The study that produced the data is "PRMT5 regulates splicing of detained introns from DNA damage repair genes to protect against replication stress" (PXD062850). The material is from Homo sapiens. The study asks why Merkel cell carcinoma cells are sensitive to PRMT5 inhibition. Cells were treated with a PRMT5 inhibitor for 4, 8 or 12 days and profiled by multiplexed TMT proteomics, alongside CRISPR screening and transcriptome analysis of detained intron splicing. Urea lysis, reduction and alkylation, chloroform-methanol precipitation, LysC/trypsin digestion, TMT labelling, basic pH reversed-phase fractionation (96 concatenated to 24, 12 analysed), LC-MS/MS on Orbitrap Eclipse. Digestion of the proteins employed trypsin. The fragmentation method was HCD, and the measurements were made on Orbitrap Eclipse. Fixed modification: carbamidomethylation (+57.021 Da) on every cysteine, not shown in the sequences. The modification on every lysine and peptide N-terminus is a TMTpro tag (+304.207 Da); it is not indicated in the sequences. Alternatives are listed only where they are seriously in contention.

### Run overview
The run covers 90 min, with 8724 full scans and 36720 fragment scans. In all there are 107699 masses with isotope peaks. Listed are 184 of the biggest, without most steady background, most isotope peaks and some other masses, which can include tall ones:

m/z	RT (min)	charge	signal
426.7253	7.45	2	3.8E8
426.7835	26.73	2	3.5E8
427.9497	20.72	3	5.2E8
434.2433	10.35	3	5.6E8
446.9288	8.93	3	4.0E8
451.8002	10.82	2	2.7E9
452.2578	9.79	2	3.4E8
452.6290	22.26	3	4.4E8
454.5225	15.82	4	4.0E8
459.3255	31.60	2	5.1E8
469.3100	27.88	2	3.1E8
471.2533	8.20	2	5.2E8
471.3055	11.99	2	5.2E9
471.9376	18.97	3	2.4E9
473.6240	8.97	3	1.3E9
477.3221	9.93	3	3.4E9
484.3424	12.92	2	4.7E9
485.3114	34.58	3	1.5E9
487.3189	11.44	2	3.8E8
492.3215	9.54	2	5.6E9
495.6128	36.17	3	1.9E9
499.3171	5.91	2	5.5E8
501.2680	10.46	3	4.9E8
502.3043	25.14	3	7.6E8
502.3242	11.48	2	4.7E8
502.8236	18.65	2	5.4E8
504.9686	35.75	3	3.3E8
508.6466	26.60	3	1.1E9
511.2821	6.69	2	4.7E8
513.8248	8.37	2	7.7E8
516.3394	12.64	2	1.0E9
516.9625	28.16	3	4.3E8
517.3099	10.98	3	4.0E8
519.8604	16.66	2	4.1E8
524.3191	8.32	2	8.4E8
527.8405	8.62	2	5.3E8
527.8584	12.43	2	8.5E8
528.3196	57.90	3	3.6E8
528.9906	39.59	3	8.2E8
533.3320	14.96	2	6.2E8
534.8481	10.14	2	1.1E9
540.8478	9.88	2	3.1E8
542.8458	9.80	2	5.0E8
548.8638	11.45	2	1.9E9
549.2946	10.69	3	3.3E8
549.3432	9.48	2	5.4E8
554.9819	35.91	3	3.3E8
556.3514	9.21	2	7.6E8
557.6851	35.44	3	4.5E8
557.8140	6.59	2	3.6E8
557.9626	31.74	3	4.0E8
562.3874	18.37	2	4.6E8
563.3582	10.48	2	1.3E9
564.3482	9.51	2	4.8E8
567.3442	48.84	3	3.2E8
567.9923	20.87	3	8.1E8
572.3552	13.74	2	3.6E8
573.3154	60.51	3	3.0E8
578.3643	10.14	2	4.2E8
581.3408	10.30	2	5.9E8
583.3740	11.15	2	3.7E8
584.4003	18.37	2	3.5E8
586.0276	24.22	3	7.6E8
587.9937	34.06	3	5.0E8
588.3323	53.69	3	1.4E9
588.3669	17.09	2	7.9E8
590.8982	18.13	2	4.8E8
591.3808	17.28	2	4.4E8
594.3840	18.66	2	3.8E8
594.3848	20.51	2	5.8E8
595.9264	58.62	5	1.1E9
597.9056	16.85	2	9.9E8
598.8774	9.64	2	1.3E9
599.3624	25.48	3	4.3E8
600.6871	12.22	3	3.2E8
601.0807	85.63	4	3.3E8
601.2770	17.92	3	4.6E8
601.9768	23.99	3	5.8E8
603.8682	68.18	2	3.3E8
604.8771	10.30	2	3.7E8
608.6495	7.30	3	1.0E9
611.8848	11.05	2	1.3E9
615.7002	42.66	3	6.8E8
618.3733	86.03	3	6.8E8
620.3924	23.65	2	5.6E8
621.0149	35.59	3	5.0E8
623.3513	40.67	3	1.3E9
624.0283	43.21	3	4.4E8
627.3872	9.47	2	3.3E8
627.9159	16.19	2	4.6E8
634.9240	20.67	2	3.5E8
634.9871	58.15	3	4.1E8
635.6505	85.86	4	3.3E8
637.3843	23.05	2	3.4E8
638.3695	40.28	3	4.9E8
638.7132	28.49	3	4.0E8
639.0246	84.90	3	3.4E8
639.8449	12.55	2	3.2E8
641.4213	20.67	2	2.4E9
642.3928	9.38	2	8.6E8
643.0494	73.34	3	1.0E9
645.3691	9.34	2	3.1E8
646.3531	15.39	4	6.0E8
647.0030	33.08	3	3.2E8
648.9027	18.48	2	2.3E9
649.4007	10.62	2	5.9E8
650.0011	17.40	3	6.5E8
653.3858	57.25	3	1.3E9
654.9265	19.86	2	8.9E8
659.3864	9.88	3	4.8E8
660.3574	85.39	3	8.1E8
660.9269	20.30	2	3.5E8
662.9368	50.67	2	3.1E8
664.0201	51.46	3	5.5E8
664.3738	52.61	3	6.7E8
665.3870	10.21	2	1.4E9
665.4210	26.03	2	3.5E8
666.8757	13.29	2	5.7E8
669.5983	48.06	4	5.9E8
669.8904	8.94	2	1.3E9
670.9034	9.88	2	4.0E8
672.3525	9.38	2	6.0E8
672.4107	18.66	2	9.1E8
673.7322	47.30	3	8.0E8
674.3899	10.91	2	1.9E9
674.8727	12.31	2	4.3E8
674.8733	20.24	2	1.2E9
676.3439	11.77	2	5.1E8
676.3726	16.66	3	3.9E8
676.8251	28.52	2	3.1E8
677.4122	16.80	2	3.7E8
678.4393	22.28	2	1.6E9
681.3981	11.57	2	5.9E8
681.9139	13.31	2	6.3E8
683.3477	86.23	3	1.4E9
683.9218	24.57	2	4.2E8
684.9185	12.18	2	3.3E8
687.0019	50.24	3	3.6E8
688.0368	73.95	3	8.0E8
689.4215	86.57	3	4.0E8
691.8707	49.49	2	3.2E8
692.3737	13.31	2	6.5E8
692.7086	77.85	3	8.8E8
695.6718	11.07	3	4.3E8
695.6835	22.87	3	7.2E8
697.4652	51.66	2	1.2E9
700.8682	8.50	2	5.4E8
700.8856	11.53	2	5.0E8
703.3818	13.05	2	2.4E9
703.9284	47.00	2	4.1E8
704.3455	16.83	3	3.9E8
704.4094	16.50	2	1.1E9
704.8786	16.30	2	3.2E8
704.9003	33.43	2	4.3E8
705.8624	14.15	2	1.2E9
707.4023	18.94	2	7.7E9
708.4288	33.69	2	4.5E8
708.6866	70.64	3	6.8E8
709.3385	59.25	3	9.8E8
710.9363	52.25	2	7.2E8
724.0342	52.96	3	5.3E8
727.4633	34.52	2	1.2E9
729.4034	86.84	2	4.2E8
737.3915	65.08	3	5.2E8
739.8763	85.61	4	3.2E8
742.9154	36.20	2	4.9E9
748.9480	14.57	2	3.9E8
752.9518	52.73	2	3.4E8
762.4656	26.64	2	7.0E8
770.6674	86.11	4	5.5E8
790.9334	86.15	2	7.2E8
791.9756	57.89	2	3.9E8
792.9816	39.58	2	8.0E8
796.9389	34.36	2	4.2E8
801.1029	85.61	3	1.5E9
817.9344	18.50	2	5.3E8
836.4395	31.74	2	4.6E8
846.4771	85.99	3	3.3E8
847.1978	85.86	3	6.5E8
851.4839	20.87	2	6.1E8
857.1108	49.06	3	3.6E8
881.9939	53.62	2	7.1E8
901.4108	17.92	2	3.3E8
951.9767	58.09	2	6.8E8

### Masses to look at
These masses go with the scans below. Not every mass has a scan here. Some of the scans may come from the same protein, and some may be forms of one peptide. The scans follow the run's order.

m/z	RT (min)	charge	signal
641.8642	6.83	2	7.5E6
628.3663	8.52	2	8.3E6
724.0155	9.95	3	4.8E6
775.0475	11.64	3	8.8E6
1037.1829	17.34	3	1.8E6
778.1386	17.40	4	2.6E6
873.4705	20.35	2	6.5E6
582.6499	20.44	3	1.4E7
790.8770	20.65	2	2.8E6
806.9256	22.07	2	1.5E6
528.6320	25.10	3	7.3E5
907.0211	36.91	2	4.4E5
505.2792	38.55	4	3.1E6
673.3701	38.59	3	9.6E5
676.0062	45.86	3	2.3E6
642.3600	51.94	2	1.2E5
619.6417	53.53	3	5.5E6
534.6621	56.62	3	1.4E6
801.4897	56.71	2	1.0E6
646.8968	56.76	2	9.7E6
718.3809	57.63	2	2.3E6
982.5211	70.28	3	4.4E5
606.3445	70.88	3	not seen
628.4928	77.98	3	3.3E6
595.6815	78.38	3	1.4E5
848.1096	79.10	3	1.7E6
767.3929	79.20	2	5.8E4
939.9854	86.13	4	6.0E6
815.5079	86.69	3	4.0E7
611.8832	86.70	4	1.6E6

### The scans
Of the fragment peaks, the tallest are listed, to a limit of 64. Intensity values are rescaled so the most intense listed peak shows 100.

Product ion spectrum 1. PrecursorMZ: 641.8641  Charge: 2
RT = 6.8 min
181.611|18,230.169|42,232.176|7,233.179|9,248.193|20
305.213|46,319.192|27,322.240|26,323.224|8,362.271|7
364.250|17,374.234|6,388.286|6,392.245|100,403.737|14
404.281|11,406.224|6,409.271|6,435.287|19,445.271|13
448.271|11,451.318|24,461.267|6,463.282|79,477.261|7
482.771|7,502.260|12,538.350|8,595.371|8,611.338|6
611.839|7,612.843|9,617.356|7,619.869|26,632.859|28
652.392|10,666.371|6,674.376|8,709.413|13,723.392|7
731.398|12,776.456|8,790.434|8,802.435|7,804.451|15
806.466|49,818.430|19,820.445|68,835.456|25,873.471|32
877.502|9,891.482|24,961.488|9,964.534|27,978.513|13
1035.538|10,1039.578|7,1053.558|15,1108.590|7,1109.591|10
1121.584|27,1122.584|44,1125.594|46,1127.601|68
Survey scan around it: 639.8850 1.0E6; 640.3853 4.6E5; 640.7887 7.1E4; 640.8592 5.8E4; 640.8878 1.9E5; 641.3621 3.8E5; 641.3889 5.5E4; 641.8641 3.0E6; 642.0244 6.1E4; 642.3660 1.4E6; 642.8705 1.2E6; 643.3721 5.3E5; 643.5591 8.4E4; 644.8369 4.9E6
First choice: GDPGNSK
Reliability: tentative
Runners-up: GPDGNSK - doubtful
Labelled peaks under the best match: 451.318 y1 +K, 538.350 y2 +S, 652.392 y3 +N, 709.413 y4 +G, 806.466 y5 +P, 403.737 y5++, 477.261 b2 +GD, 632.859 precursor-H2O++, 305.213 tag ion

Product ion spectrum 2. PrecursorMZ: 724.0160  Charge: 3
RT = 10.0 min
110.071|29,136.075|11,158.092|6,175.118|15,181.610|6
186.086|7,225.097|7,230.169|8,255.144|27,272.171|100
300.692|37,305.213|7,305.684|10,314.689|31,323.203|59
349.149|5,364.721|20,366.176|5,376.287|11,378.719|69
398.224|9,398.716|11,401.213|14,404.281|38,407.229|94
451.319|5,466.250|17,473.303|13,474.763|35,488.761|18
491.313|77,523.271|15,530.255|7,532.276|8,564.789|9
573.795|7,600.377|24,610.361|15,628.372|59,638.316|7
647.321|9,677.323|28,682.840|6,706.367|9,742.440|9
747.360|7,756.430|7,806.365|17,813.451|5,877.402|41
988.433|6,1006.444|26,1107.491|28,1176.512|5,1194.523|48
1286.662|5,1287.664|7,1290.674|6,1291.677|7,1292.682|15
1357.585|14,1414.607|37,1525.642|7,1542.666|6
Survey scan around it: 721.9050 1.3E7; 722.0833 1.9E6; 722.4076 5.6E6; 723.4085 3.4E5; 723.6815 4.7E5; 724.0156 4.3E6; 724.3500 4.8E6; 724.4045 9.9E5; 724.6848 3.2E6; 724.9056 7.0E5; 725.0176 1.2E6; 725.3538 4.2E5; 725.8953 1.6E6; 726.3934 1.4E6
First choice: VSHQGYSTEAEFEEPR
Reliability: confident
From: Alpha-2-macroglobulin receptor-associated protein (LRPAP1, P30533)
Labelled peaks: 175.118 y1 +R, 272.171 y2 +P, 401.213 y3 +E, 530.255 y4 +E, 677.323 y5 +F, 806.365 y6 +E, 877.402 y7 +A, 1006.444 y8 +E, 1107.491 y9 +T, 1194.523 y10 +S, 1357.585 y11 +Y, 1414.607 y12 +G, 1542.666 y13 +Q, 404.281 b1 +V, 491.313 b2 +S, 628.372 b3 +H, 314.689 b3++, 756.430 b4 +Q, 378.719 b4++, 813.451 b5 +G, 407.229 b5++, 488.761 b6++ +Y, 532.276 b7++ +S, 647.321 b9++ +TE, 682.840 b10++ +A, 747.360 b11++ +E, 158.092 y1-NH3, 255.144 y2-NH3, 988.433 y8-H2O, 1176.512 y10-H2O, 1525.642 y13-NH3, 473.303 b2-H2O, 610.361 b3-H2O, 305.684 b3-H2O++, 398.224 b5-H2O++, 398.716 b5-NH3++, 523.271 b7-H2O++, 573.795 b8-H2O++, 638.316 b9-H2O++, 376.287 a1, 600.377 a3, 186.086 QG internal, 225.097 SH internal, 349.149 QGY internal, 110.071 H immonium, 136.075 Y immonium, 305.213 tag ion

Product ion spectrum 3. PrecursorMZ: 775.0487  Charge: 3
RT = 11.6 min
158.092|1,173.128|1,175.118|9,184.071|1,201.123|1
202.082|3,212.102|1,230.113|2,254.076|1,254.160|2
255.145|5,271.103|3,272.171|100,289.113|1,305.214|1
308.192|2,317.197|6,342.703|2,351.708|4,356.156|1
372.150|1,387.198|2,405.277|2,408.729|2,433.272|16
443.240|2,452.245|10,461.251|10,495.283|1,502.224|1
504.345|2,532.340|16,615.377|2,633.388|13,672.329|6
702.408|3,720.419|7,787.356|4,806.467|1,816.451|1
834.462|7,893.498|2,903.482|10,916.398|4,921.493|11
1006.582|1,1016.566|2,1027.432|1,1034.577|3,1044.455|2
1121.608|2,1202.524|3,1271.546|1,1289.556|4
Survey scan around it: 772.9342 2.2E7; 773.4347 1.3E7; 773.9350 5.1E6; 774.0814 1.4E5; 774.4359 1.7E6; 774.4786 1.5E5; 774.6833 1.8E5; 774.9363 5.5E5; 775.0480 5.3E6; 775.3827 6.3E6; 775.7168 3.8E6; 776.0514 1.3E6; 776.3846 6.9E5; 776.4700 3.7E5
First choice: QVTSNSLSGTQEDGLDDPR
Reliability: confident
From: Alpha-2-macroglobulin receptor-associated protein (LRPAP1, P30533)
Labelled peaks: 175.118 y1 +R, 272.171 y2 +P, 387.198 y3 +D, 502.224 y4 +D, 672.329 y6 +GL, 787.356 y7 +D, 916.398 y8 +E, 1044.455 y9 +Q, 1202.524 y11 +GT, 1289.556 y12 +S, 433.272 b1 +Q, 532.340 b2 +V, 633.388 b3 +T, 720.419 b4 +S, 834.462 b5 +N, 921.493 b6 +S, 1034.577 b7 +L, 1121.608 b8 +S, 158.092 y1-NH3, 254.160 y2-H2O, 255.145 y2-NH3, 1027.432 y9-NH3, 1271.546 y12-H2O, 615.377 b3-H2O, 702.408 b4-H2O, 816.451 b5-H2O, 903.482 b6-H2O, 1016.566 b7-H2O, 405.277 a1, 504.345 a2, 806.467 a5, 893.498 a6, 1006.582 a7, 173.128 VT-CO internal, 184.071 SN-H2O internal, 201.123 VT internal, 202.082 SN internal, 212.102 TQ-H2O internal, 230.113 TQ internal, 271.103 SNS-H2O internal, 289.113 SNS internal, 305.214 tag ion

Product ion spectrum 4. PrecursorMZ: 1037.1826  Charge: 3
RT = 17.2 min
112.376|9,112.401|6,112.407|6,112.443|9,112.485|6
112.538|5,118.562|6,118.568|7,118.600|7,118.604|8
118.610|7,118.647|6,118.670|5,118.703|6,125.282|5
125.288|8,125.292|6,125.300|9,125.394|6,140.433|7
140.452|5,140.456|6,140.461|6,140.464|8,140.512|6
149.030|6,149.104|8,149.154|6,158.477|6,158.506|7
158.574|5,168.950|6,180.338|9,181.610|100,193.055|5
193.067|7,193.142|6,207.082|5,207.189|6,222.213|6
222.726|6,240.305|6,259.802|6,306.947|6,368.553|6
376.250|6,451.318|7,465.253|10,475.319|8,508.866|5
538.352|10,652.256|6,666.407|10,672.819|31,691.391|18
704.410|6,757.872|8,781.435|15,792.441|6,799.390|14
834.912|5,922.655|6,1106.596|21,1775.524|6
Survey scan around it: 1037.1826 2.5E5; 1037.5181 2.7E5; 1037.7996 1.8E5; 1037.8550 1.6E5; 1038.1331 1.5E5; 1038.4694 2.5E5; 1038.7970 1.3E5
First choice: AVTDTHENGDLGTASETPLDDGASK
Reliability: confident
From: Golgi-associated PDZ and coiled-coil motif-containing protein (GOPC, Q9HD26)
Labelled peaks: 451.318 y1 +K, 538.352 y2 +S, 666.407 y4 +GA, 781.435 y5 +D, 1106.596 y8 +PLD, 376.250 b1 +A, 475.319 b2 +V, 691.391 b4 +TD, 792.441 b5 +T, 465.253 b6++ +H, 672.819 b10++, 757.872 b12++ +LG, 799.390 b13-H2O++, 834.912 b14-H2O++

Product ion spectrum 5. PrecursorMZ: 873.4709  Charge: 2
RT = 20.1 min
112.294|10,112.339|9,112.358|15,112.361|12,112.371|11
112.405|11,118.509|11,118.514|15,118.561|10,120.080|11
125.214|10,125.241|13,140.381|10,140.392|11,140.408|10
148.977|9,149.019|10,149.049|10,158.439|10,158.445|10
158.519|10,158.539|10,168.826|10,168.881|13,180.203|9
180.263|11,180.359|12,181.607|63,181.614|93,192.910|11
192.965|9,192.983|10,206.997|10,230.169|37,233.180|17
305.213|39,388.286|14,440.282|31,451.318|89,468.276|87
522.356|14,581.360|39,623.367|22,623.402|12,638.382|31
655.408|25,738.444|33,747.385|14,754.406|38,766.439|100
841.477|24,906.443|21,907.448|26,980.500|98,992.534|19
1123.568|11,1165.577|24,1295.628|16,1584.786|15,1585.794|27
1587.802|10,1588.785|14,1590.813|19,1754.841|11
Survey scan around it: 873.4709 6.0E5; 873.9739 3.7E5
First choice: YLGQPEMGDK
Reliability: confident
From: Mediator of RNA polymerase II transcription subunit 18 (MED18, Q9BUE0)
Labelled peaks: 451.318 y1 +K, 623.367 y3 +GD, 754.406 y4 +M, 980.500 y6 +PE, 1165.577 y8 +GQ, 468.276 b1 +Y, 581.360 b2 +L, 638.382 b3 +G, 766.439 b4 +Q, 992.534 b6 +PE, 1123.568 b7 +M, 1295.628 b9 +GD, 440.282 a1, 738.444 a4, 305.213 tag ion

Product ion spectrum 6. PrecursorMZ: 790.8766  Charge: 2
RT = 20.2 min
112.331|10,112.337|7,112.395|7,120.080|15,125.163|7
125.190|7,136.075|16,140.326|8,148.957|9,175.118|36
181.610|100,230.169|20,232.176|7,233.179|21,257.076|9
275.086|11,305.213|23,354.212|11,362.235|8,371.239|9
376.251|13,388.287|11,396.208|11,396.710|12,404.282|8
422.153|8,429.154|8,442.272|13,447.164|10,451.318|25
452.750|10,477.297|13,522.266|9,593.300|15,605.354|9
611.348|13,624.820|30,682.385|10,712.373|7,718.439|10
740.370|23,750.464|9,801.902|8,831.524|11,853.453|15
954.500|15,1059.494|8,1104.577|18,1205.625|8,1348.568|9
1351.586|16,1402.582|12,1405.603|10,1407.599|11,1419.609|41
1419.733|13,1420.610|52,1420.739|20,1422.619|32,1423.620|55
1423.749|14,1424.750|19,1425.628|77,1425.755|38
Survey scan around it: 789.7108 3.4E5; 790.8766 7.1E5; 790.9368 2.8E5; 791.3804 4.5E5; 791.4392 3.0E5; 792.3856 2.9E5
First choice: GCAFLTYCER
Reliability: confident
From: CUGBP Elav-like family member 4 (CELF4, Q9BZC1)
Labelled peaks: 175.118 y1 +R, 1059.494 y8, 362.235 b1 +G, 522.266 b2 +C, 593.300 b3 +A, 740.370 b4 +F, 853.453 b5 +L, 954.500 b6 +T, 447.164 y3-NH3, 712.373 a4, 120.080 F immonium, 136.075 Y immonium, 305.213 tag ion

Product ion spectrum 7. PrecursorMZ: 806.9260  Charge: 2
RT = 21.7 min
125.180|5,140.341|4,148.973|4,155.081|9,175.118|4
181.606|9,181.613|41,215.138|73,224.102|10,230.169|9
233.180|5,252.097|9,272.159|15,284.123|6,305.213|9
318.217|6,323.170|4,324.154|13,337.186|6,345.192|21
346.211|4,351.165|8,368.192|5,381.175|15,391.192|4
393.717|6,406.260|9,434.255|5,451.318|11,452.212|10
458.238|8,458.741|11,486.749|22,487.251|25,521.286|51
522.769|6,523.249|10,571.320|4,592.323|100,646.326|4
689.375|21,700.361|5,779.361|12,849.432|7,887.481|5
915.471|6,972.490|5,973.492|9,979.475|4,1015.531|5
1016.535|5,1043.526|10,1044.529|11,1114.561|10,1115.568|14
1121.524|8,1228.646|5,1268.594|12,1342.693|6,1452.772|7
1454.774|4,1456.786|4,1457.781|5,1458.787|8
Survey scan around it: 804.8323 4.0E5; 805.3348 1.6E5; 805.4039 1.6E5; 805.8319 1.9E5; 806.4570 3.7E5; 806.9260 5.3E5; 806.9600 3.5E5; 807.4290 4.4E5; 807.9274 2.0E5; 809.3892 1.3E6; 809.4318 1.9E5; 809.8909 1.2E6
First choice: TDAPPEGAALNGPV
Reliability: confident
From: Serine/threonine-protein phosphatase 6 regulatory subunit 2 (PPP6R2, O75170)
Labelled peaks: 215.138 y2 +PV, 272.159 y3 +G, 406.260 b1 +T, 521.286 b2 +D, 592.323 b3 +A, 689.375 b4 +P, 915.471 b6 +PE, 972.490 b7 +G, 1043.526 b8 +A, 1114.561 b9 +A, 368.192 y4-H2O, 887.481 a6, 1015.531 a8, 284.123 DAP internal, 324.154 PPE internal, 381.175 DAPP internal, 452.212 PPEGA internal, 523.249 PPEGAA internal, 305.213 tag ion, 1016.535 a8 isotope, 1044.529 b8 isotope, 1115.568 b9 isotope

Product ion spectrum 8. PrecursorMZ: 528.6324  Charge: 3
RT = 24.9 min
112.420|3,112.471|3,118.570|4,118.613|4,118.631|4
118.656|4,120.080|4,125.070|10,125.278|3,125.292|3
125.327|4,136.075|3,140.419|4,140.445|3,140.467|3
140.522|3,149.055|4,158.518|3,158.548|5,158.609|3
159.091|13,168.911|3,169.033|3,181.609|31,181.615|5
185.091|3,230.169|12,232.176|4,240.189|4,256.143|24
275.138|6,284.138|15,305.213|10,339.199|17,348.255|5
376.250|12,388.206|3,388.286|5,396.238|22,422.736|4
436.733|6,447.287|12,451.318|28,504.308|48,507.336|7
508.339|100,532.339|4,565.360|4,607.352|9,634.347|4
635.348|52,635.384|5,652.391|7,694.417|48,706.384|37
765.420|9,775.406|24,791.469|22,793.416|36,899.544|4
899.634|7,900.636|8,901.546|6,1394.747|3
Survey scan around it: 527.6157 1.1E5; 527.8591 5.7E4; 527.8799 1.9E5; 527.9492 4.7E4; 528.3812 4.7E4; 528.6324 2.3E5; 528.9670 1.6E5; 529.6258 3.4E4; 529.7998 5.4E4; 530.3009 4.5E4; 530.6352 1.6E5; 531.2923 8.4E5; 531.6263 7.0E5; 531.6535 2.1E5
First choice: AAGMASPWGK
Reliability: confident
From: Isoform 3 of Protein Wiz (WIZ, O95785-3)
Labelled peaks: 451.318 y1 +K, 508.339 y2 +G, 694.417 y3 +W, 791.469 y4 +P, 396.238 y4++, 376.250 b1 +A, 447.287 b2 +A, 504.308 b3 +G, 635.348 b4 +M, 706.384 b5 +A, 793.416 b6 +S, 339.199 y3-NH3++, 775.406 b6-H2O, 348.255 a1, 607.352 a4, 765.420 a6, 185.091 SP internal, 256.143 PW-CO internal, 284.138 PW internal, 159.091 W immonium, 305.213 tag ion

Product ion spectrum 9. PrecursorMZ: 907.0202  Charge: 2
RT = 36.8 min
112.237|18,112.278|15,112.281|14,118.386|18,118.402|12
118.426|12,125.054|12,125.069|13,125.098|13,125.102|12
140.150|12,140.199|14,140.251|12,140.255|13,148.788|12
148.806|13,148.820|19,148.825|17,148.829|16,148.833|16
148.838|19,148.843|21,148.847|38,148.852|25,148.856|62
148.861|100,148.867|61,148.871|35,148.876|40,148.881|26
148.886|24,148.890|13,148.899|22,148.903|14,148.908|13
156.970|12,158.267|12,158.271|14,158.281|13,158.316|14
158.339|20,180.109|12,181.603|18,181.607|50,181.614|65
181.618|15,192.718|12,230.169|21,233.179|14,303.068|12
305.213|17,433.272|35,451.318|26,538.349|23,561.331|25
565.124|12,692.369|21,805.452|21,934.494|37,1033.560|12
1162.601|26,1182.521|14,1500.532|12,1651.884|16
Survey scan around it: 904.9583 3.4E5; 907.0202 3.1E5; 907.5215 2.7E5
First choice: QQMIEVEISK
Reliability: confident
From: Microtubule cross-linking factor 1 (MTCL1, Q9Y4B5)
Labelled peaks: 451.318 y1 +K, 538.349 y2 +S, 433.272 b1 +Q, 561.331 b2 +Q, 692.369 b3 +M, 805.452 b4 +I, 934.494 b5 +E, 1033.560 b6 +V, 1162.601 b7 +E, 305.213 tag ion

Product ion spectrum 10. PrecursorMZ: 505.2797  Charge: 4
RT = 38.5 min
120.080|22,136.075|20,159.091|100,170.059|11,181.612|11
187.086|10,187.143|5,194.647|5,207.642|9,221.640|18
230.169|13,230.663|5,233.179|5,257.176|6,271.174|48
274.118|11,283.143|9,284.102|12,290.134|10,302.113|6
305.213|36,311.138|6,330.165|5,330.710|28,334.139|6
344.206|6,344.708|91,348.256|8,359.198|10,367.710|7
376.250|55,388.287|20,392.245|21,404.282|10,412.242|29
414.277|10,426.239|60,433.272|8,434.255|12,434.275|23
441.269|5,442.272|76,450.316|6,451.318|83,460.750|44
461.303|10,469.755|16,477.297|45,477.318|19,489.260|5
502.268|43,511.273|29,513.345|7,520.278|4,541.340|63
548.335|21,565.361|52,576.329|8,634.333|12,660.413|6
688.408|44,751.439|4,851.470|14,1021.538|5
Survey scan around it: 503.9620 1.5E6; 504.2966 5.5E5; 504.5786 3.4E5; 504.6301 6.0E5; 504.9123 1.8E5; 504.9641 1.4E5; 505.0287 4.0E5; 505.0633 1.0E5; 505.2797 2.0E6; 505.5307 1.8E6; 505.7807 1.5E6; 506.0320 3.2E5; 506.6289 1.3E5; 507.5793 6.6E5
First choice: HVFYSTIDWNK
Reliability: confident
From: Ribosomal protein S6 kinase alpha-1 (RPS6KA1, Q15418)
Labelled peaks: 451.318 y1 +K, 565.361 y2 +N, 751.439 y3 +W, 442.272 b1 +H, 221.640 b1++, 541.340 b2 +V, 271.174 b2++, 688.408 b3 +F, 344.708 b3++, 851.470 b4 +Y, 426.239 b4++, 469.755 b5++ +S, 520.278 b6++ +T, 634.333 b8++ +ID, 548.335 y2-NH3, 367.710 y3-NH3++, 460.750 b5-H2O++, 1021.538 b6-H2O, 511.273 b6-H2O++, 414.277 a1, 513.345 a2, 660.413 a3, 274.118 DW-CO internal, 283.143 FY-CO internal, 302.113 DW internal, 311.138 FY internal, 330.165 TID internal, 120.080 F immonium, 136.075 Y immonium, 159.091 W immonium, 305.213 tag ion

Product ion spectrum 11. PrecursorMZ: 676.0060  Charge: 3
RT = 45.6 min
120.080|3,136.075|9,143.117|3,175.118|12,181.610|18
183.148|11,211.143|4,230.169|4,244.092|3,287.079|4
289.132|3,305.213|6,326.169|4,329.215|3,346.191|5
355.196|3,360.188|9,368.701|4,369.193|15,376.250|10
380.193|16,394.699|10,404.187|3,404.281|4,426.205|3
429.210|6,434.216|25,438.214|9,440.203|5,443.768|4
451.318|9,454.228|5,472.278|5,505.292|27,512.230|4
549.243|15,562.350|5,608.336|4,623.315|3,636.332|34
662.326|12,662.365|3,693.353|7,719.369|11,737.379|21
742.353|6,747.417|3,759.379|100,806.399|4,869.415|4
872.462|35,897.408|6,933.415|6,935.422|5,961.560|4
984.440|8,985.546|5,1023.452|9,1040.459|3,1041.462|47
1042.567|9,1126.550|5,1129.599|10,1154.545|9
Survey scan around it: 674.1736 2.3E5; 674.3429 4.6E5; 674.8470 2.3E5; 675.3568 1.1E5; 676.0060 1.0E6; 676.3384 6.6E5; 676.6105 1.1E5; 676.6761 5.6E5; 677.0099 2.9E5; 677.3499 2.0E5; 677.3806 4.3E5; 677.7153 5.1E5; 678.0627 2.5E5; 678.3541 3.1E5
First choice: AEMTCSGILPIDQMR
Reliability: confident
From: Large subunit GTPase 1 homolog (LSG1, Q9H089)
Labelled peaks: 175.118 y1 +R, 434.216 y3 +QM, 549.243 y4 +D, 662.326 y5 +I, 759.379 y6 +P, 380.193 y6++, 872.462 y7 +L, 985.546 y8 +I, 1042.567 y9 +G, 1129.599 y10 +S, 376.250 b1 +A, 505.292 b2 +E, 636.332 b3 +M, 737.379 b4 +T, 897.408 b5 +C, 984.440 b6 +S, 1041.462 b7 +G, 1154.545 b8 +I, 289.132 y2-NH3, 742.353 y6-NH3, 719.369 b4-H2O, 1023.452 b7-H2O, 608.336 a3, 869.415 a5, 1126.550 a8, 183.148 LP-CO internal, 211.143 LP internal, 244.092 DQ internal, 326.169 PID internal, 454.228 PIDQ internal, 305.213 tag ion

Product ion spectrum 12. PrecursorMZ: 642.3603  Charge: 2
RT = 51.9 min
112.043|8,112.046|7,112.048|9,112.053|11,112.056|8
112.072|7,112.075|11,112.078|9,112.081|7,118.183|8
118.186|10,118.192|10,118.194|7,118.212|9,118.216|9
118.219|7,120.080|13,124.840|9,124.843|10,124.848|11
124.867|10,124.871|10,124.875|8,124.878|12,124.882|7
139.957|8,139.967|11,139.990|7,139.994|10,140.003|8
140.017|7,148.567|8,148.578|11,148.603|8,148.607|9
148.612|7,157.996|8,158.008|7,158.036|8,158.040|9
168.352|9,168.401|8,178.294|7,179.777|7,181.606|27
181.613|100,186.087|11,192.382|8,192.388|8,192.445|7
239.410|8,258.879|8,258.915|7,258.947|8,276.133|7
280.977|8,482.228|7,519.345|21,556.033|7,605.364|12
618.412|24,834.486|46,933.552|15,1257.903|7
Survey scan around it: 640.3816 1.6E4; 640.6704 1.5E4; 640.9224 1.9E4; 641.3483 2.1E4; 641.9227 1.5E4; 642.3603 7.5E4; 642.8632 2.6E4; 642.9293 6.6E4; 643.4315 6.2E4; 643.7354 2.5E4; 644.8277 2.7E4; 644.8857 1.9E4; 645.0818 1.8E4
First choice: TIVTDVFQG
Reliability: fairly confident
From: Ubiquitin carboxyl-terminal hydrolase 39 (USP39, Q53GS9)
Labelled peaks: 519.345 b2 +TI, 618.412 b3 +V, 834.486 b5 +TD, 933.552 b6 +V, 186.087 y2-H2O, 120.080 F immonium

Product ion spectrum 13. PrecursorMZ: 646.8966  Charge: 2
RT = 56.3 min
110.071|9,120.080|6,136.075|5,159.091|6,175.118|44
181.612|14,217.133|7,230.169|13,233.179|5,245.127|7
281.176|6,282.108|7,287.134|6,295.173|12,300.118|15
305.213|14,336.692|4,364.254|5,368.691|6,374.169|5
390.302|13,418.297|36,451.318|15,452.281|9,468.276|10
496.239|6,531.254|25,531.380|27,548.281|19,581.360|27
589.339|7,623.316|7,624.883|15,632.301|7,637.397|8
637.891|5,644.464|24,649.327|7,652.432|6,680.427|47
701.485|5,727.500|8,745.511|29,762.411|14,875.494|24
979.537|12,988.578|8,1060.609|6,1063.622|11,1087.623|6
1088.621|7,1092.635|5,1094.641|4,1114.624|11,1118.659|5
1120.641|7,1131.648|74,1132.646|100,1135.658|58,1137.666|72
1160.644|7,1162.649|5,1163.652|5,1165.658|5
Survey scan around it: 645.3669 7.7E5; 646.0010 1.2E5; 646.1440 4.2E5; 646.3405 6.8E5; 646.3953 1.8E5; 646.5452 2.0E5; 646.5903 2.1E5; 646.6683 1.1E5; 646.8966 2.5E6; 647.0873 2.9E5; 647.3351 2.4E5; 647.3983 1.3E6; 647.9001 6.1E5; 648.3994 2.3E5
First choice: LILTPFER
Reliability: confident
From: Large subunit GTPase 1 homolog (LSG1, Q9H089)
Labelled peaks: 175.118 y1 +R, 548.281 y4 +PFE, 649.327 y5 +T, 762.411 y6 +L, 875.494 y7 +I, 418.297 b1 +L, 531.380 b2 +I, 644.464 b3 +L, 745.511 b4 +T, 287.134 y2-NH3, 531.254 y4-NH3, 632.301 y5-NH3, 727.500 b4-H2O, 390.302 a1, 637.891 precursor-H2O++, 374.169 PFE internal, 120.080 F immonium, 305.213 tag ion

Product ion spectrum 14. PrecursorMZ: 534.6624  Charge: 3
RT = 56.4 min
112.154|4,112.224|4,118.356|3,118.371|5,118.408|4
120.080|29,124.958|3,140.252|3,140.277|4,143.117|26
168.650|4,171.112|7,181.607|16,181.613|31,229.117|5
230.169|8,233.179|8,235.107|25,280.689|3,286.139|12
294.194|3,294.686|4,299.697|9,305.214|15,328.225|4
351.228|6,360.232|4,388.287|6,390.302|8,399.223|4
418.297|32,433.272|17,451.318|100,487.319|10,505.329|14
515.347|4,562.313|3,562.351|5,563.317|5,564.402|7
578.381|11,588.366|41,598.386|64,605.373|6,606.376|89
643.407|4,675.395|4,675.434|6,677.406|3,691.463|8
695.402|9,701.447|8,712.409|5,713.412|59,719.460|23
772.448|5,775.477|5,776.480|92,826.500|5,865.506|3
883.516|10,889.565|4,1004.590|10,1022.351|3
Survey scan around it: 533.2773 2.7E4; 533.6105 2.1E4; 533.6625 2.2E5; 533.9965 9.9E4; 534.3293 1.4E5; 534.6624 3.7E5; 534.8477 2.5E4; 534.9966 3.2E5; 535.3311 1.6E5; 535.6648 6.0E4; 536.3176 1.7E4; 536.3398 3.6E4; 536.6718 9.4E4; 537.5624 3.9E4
First choice: ISTIGIDFK
Reliability: confident
From: Ras-related protein Rab-8A (RAB8A, P61006) (or a close relative)
Labelled peaks: 451.318 y1 +K, 598.386 y2 +F, 299.697 y2++, 713.412 y3 +D, 826.500 y4 +I, 883.516 y5 +G, 418.297 b1 +I, 505.329 b2 +S, 606.376 b3 +T, 719.460 b4 +I, 776.480 b5 +G, 889.565 b6 +I, 1004.590 b7 +D, 695.402 y3-H2O, 865.506 y5-H2O, 487.319 b2-H2O, 588.366 b3-H2O, 701.447 b4-H2O, 390.302 a1, 578.381 a3, 691.463 a4, 143.117 IG-CO internal, 171.112 IG internal, 229.117 ID internal, 286.139 GID internal, 399.223 IGID internal, 120.080 F immonium, 305.214 tag ion

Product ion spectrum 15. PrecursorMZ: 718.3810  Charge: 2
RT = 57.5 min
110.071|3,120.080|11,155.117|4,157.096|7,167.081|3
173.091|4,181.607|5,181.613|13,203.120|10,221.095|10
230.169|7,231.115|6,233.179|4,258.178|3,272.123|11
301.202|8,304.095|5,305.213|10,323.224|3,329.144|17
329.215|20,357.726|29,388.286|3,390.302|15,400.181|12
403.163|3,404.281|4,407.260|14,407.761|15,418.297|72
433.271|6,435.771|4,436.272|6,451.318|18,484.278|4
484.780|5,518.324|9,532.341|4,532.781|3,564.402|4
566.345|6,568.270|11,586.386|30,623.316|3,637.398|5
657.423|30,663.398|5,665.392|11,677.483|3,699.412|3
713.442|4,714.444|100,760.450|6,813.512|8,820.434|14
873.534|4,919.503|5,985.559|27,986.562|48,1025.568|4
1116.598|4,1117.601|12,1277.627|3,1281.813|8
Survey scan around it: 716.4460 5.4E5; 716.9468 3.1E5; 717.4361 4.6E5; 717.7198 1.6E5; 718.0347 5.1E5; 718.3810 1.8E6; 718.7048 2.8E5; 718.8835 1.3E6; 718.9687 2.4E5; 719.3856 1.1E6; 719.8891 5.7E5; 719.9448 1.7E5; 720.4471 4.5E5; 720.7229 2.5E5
First choice: LPAAGVGDMVMA
Reliability: confident
From: Large ribosomal subunit protein uL14 (RPL23, P62829)
Labelled peaks: 221.095 y2 +MA, 418.297 b1 +L, 586.386 b3 +PA, 657.423 b4 +A, 714.444 b5 +G, 813.512 b6 +V, 985.559 b8 +GD, 1116.598 b9 +M, 390.302 a1, 272.123 VGD internal, 304.095 GDM internal, 329.144 GVGD internal, 403.163 VGDM internal, 305.213 tag ion

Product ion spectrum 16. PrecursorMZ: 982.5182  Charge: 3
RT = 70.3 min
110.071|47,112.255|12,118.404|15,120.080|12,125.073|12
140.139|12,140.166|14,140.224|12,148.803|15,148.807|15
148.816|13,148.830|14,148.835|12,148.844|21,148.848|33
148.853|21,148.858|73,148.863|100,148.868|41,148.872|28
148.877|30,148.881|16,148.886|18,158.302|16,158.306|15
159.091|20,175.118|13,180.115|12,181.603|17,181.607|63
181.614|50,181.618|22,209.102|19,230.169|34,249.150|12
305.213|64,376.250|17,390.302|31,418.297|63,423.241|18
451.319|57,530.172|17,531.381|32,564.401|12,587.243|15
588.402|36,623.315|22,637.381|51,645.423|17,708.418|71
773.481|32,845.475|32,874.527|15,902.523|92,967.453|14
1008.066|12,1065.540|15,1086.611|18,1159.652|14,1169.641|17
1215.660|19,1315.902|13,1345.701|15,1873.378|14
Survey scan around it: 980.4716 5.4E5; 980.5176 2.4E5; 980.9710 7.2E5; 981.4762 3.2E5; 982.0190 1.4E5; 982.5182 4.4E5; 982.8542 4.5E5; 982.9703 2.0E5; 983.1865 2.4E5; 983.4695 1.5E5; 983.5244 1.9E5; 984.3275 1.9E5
First choice: LLGGQEPSTWDELGEALHAGEK
Reliability: confident
From: Zinc finger protein 324A (ZNF324, O75467) (or a close relative)
Labelled peaks: 451.319 y1 +K, 637.381 y3 +GE, 708.418 y4 +A, 845.475 y5 +H, 423.241 y5++, 1215.660 y9, 418.297 b1 +L, 531.381 b2 +L, 588.402 b3 +G, 645.423 b4 +G, 773.481 b5 +Q, 902.523 b6 +E, 1086.611 b8 +PS, 1169.641 b9-H2O, 390.302 a1, 874.527 a6, 587.243 PSTWD internal, 110.071 H immonium, 159.091 W immonium, 305.213 tag ion

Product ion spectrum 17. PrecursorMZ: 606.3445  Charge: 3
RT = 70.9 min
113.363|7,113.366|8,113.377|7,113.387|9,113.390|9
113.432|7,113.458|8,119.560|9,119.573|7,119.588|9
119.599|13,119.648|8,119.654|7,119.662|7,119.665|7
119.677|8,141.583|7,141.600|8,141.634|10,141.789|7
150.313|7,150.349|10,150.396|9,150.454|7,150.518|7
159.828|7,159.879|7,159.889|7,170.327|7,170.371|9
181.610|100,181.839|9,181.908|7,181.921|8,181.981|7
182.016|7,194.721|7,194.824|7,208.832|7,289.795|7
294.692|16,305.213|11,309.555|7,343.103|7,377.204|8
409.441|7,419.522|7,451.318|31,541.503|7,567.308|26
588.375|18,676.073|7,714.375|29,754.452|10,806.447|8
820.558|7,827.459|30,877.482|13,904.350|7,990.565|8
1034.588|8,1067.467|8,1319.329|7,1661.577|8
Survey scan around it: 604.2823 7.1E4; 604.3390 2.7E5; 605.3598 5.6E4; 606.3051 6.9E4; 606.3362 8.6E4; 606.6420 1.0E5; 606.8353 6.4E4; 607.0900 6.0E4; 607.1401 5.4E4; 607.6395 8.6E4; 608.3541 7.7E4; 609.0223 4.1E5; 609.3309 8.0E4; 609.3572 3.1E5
First choice: FDFLLAW[Dioxidation]HK
Reliability: fairly confident
From: Ribonuclease P protein subunit p40 (RPP40, O75818)
Labelled peaks: 451.318 y1 +K, 588.375 y2 +H, 294.692 y2++, 806.447 y3 +W[Dioxidation], 877.482 y4 +A, 990.565 y5 +L, 567.308 b2 +FD, 714.375 b3 +F, 827.459 b4 +L, 305.213 tag ion

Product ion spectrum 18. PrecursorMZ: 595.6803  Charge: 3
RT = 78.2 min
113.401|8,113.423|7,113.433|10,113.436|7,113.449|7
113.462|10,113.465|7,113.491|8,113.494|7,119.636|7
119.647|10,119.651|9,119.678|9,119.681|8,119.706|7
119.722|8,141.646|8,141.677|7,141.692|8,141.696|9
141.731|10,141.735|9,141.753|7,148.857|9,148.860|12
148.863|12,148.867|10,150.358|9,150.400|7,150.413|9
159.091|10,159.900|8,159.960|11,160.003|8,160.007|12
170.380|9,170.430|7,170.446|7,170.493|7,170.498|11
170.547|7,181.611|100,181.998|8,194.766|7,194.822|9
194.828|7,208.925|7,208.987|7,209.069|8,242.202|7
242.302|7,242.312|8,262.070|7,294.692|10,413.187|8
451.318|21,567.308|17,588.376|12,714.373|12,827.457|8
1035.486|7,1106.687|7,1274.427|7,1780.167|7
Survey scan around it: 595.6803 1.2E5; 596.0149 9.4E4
Compared with scan 17, this peptide measures about 31.99 Da lighter. Recurring here: that scan's b2, b3, b4, y1, y2 and y2++.
First choice: FDFLLAWHK
Reliability: leaning
From: Ribonuclease P protein subunit p40 (RPP40, O75818), if the peptide is right
Labelled peaks: 451.318 y1 +K, 588.376 y2 +H, 294.692 y2++, 567.308 b2 +FD, 714.373 b3 +F, 827.457 b4 +L, 159.091 W immonium

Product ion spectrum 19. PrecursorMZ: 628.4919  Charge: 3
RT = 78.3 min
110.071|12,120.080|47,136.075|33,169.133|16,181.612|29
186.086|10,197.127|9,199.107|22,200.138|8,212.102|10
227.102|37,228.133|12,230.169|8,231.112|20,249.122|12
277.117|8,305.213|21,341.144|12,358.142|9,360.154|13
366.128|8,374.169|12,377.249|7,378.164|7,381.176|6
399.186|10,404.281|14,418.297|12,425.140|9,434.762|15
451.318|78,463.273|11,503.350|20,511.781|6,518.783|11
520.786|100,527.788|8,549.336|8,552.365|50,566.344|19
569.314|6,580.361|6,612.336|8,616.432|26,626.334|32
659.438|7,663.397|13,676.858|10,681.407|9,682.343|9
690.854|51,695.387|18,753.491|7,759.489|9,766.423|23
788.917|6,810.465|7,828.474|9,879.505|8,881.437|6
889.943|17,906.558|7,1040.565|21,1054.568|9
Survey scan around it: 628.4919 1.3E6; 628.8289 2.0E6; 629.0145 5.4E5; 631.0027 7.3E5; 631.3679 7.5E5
First choice: unknown

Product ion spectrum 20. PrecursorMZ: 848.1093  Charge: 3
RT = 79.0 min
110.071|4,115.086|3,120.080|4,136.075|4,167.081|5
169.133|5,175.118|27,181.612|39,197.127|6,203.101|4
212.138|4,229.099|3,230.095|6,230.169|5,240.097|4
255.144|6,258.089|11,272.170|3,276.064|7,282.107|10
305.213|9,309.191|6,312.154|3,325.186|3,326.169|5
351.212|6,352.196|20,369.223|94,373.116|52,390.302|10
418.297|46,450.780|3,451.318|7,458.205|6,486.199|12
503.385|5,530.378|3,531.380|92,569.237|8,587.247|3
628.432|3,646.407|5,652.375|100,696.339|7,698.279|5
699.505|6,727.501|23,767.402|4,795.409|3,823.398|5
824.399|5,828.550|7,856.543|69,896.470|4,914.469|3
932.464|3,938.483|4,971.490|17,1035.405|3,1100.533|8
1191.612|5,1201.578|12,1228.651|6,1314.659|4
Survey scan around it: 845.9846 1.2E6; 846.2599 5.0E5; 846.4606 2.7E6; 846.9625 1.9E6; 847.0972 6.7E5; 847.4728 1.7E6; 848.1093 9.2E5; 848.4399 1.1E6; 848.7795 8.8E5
First choice: LLPVEPCDLTEGFDPSVPPR
Reliability: confident
From: Gem-associated protein 2 (GEMIN2, O14893)
Labelled peaks: 175.118 y1 +R, 272.170 y2 +P, 369.223 y3 +P, 652.375 y6 +PSV, 767.402 y7 +D, 914.469 y8 +F, 971.490 y9 +G, 1100.533 y10 +E, 1201.578 y11 +T, 1314.659 y12 +L, 418.297 b1 +L, 531.380 b2 +L, 628.432 b3 +P, 727.501 b4 +V, 856.543 b5 +E, 1228.651 b8 +PCD, 255.144 y2-NH3, 351.212 y3-H2O, 352.196 y3-NH3, 390.302 a1, 503.385 a2, 699.505 a4, 828.550 a5, 169.133 PV-CO internal, 197.127 PV internal, 230.095 PC-CO internal, 258.089 PC internal, 276.064 CD internal, 326.169 PVE internal, 373.116 PCD internal, 486.199 VEPC internal, 587.247 PCDLT internal, 698.279 PVEPCD internal, 120.080 F immonium, 305.213 tag ion

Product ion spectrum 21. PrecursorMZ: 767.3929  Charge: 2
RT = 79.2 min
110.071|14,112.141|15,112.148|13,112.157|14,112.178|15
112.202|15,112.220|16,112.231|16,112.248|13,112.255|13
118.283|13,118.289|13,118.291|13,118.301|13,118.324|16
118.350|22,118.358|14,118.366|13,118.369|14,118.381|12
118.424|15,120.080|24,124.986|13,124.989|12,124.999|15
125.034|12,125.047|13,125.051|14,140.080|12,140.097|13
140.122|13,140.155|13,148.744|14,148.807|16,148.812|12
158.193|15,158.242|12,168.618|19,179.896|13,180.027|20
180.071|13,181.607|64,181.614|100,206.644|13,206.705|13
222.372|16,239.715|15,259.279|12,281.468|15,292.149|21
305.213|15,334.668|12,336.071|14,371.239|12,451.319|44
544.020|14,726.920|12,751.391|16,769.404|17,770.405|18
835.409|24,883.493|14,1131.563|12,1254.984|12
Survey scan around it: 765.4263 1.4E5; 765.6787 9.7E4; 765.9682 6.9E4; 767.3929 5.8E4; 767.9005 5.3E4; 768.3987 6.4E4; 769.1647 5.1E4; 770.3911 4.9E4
First choice: unassigned

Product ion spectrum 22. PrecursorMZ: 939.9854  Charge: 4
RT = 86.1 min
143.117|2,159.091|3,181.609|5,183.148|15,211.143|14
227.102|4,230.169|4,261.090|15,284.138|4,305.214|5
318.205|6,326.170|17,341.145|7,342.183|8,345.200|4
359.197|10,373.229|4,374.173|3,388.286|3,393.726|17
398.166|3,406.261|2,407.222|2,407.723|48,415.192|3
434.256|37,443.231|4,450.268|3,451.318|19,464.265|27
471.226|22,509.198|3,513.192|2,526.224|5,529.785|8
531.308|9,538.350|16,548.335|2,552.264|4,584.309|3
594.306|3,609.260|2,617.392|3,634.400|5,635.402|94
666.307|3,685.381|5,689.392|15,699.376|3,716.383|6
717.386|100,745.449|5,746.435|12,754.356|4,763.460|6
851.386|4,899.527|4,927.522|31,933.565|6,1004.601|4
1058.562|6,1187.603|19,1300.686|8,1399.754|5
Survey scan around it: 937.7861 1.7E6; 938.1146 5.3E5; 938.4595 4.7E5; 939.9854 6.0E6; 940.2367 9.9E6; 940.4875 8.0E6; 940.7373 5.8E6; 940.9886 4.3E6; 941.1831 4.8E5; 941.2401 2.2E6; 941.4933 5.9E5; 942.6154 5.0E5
First choice: EPWPLMELVPLDPENGQTSGEEAGLQPSK
Reliability: confident
From: Ribosomal protein S6 kinase alpha-1 (RPS6KA1, Q15418)
Labelled peaks: 451.318 y1 +K, 538.350 y2 +S, 635.402 y3 +P, 318.205 y3++, 763.460 y4 +Q, 933.565 y6 +GL, 1004.601 y7 +A, 434.256 b1 +E, 531.308 b2 +P, 717.386 b3 +W, 927.522 b5 +PL, 1058.562 b6 +M, 1187.603 b7 +E, 1300.686 b8 +L, 1399.754 b9 +V, 617.392 y3-H2O, 745.449 y4-H2O, 746.435 y4-NH3, 373.229 y4-H2O++, 699.376 b3-H2O, 406.261 a1, 689.392 a3, 899.527 a5, 183.148 PL-CO internal, 211.143 PL internal, 227.102 PE internal, 261.090 ME internal, 284.138 PW internal, 326.170 PLD internal, 341.145 PEN internal, 342.183 PLM internal, 374.173 LME internal, 398.166 PENG internal, 471.226 PLME internal, 526.224 PENGQ internal, 552.264 PLDPE internal, 584.309 PLMEL internal, 666.307 PLDPEN internal, 754.356 PWPLME internal, 159.091 W immonium, 305.214 tag ion

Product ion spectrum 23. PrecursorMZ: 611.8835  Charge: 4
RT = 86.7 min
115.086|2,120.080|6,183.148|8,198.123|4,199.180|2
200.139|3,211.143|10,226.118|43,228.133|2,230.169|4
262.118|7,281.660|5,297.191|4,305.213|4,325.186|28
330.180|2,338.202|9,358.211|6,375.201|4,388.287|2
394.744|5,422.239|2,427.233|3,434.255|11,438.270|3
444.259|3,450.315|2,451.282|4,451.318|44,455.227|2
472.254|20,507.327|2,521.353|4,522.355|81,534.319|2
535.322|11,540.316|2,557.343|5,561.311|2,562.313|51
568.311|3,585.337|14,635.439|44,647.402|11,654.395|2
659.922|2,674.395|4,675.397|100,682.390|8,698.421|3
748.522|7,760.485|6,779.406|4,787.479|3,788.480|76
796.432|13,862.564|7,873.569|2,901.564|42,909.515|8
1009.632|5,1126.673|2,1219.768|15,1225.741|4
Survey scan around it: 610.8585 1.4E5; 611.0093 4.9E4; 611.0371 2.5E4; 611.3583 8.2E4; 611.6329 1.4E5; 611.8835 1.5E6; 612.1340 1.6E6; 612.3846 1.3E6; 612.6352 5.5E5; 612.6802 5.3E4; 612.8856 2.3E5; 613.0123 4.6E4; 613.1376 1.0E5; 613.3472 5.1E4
First choice: EQLIIPQVPLFNILAK
Reliability: confident
From: Ubiquitin carboxyl-terminal hydrolase 39 (USP39, Q53GS9)
Labelled peaks: 451.318 y1 +K, 522.355 y2 +A, 635.439 y3 +L, 748.522 y4 +I, 862.564 y5 +N, 1009.632 y6 +F, 1219.768 y8 +PL, 659.922 y9++ +V, 434.255 b1 +E, 562.313 b2 +Q, 675.397 b3 +L, 788.480 b4 +I, 901.564 b5 +I, 1126.673 b7 +PQ, 1225.741 b8 +V, 534.319 a2, 647.402 a3, 760.485 a4, 873.569 a5, 183.148 IP-CO internal, 198.123 PQ-CO internal, 200.139 QV-CO internal, 211.143 IP internal, 226.118 PQ internal, 228.133 QV internal, 262.118 FN internal, 325.186 PQV internal, 358.211 PLF internal, 375.201 LFN internal, 422.239 PQVP internal, 438.270 IPQV internal, 472.254 PLFN internal, 535.322 PQVPL internal, 585.337 PLFNI internal, 682.390 PQVPLF internal, 698.421 PLFNIL internal, 120.080 F immonium, 305.213 tag ion

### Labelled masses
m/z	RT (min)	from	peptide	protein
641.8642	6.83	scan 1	GDPGNSK (uncertain)	-
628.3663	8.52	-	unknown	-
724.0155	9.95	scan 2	VSHQGYSTEAEFEEPR	LRPAP1
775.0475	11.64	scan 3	QVTSNSLSGTQEDGLDDPR	LRPAP1
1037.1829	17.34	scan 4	AVTDTHENGDLGTASETPLDDGASK	GOPC
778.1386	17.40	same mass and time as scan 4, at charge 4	AVTDTHENGDLGTASETPLDDGASK	GOPC
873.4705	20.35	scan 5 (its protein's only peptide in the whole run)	YLGQPEMGDK	MED18 (rests on one peptide)
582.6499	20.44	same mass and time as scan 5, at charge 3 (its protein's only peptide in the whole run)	YLGQPEMGDK	MED18 (rests on one peptide)
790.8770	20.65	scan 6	GCAFLTYCER	CELF4
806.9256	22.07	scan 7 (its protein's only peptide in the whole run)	TDAPPEGAALNGPV	PPP6R2 (rests on one peptide)
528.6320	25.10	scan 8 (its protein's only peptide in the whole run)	AAGMASPWGK	WIZ (rests on one peptide)
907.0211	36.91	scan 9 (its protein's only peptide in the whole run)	QQMIEVEISK	MTCL1 (rests on one peptide)
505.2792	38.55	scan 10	HVFYSTIDWNK	RPS6KA1
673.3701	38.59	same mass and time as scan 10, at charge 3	HVFYSTIDWNK	RPS6KA1
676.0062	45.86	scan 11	AEMTCSGILPIDQMR	LSG1
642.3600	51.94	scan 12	TIVTDVFQG	USP39
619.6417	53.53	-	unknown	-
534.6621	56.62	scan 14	ISTIGIDFK	RAB8A (or a close relative)
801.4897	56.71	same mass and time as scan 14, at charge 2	ISTIGIDFK	RAB8A (or a close relative)
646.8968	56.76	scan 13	LILTPFER	LSG1
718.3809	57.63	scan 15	LPAAGVGDMVMA	RPL23
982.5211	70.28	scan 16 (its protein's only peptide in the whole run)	LLGGQEPSTWDELGEALHAGEK	ZNF324 (or a close relative) (rests on one peptide)
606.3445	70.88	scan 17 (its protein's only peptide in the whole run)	FDFLLAW[Dioxidation]HK	RPP40 (rests on one peptide)
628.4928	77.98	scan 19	unknown	-
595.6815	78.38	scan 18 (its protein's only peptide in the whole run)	FDFLLAWHK (uncertain)	RPP40, if the peptide is right (rests on one peptide)
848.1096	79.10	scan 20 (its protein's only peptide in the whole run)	LLPVEPCDLTEGFDPSVPPR	GEMIN2 (rests on one peptide)
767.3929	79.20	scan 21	unknown	-
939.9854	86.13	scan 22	EPWPLMELVPLDPENGQTSGEEAGLQPSK	RPS6KA1
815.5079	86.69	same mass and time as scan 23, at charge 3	EQLIIPQVPLFNILAK	USP39
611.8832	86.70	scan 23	EQLIIPQVPLFNILAK	USP39

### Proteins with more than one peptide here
- Scans 2 and 3: 2 peptides of Alpha-2-macroglobulin receptor-associated protein (LRPAP1, P30533). These scans cover residues 132-150 and 241-256 of its 357 residues.
- Scans 10 and 22: 2 peptides of Ribosomal protein S6 kinase alpha-1 (RPS6KA1, Q15418). These scans cover residues 8-36 and 318-328 of its 735 residues.
- Scans 11 and 13: 2 peptides of Large subunit GTPase 1 homolog (LSG1, Q9H089). These scans cover residues 152-159 and 451-465 of its 658 residues.
- Scans 12 and 23: 2 peptides of Ubiquitin carboxyl-terminal hydrolase 39 (USP39, Q53GS9). These scans cover residues 343-351 and 406-421 of its 565 residues.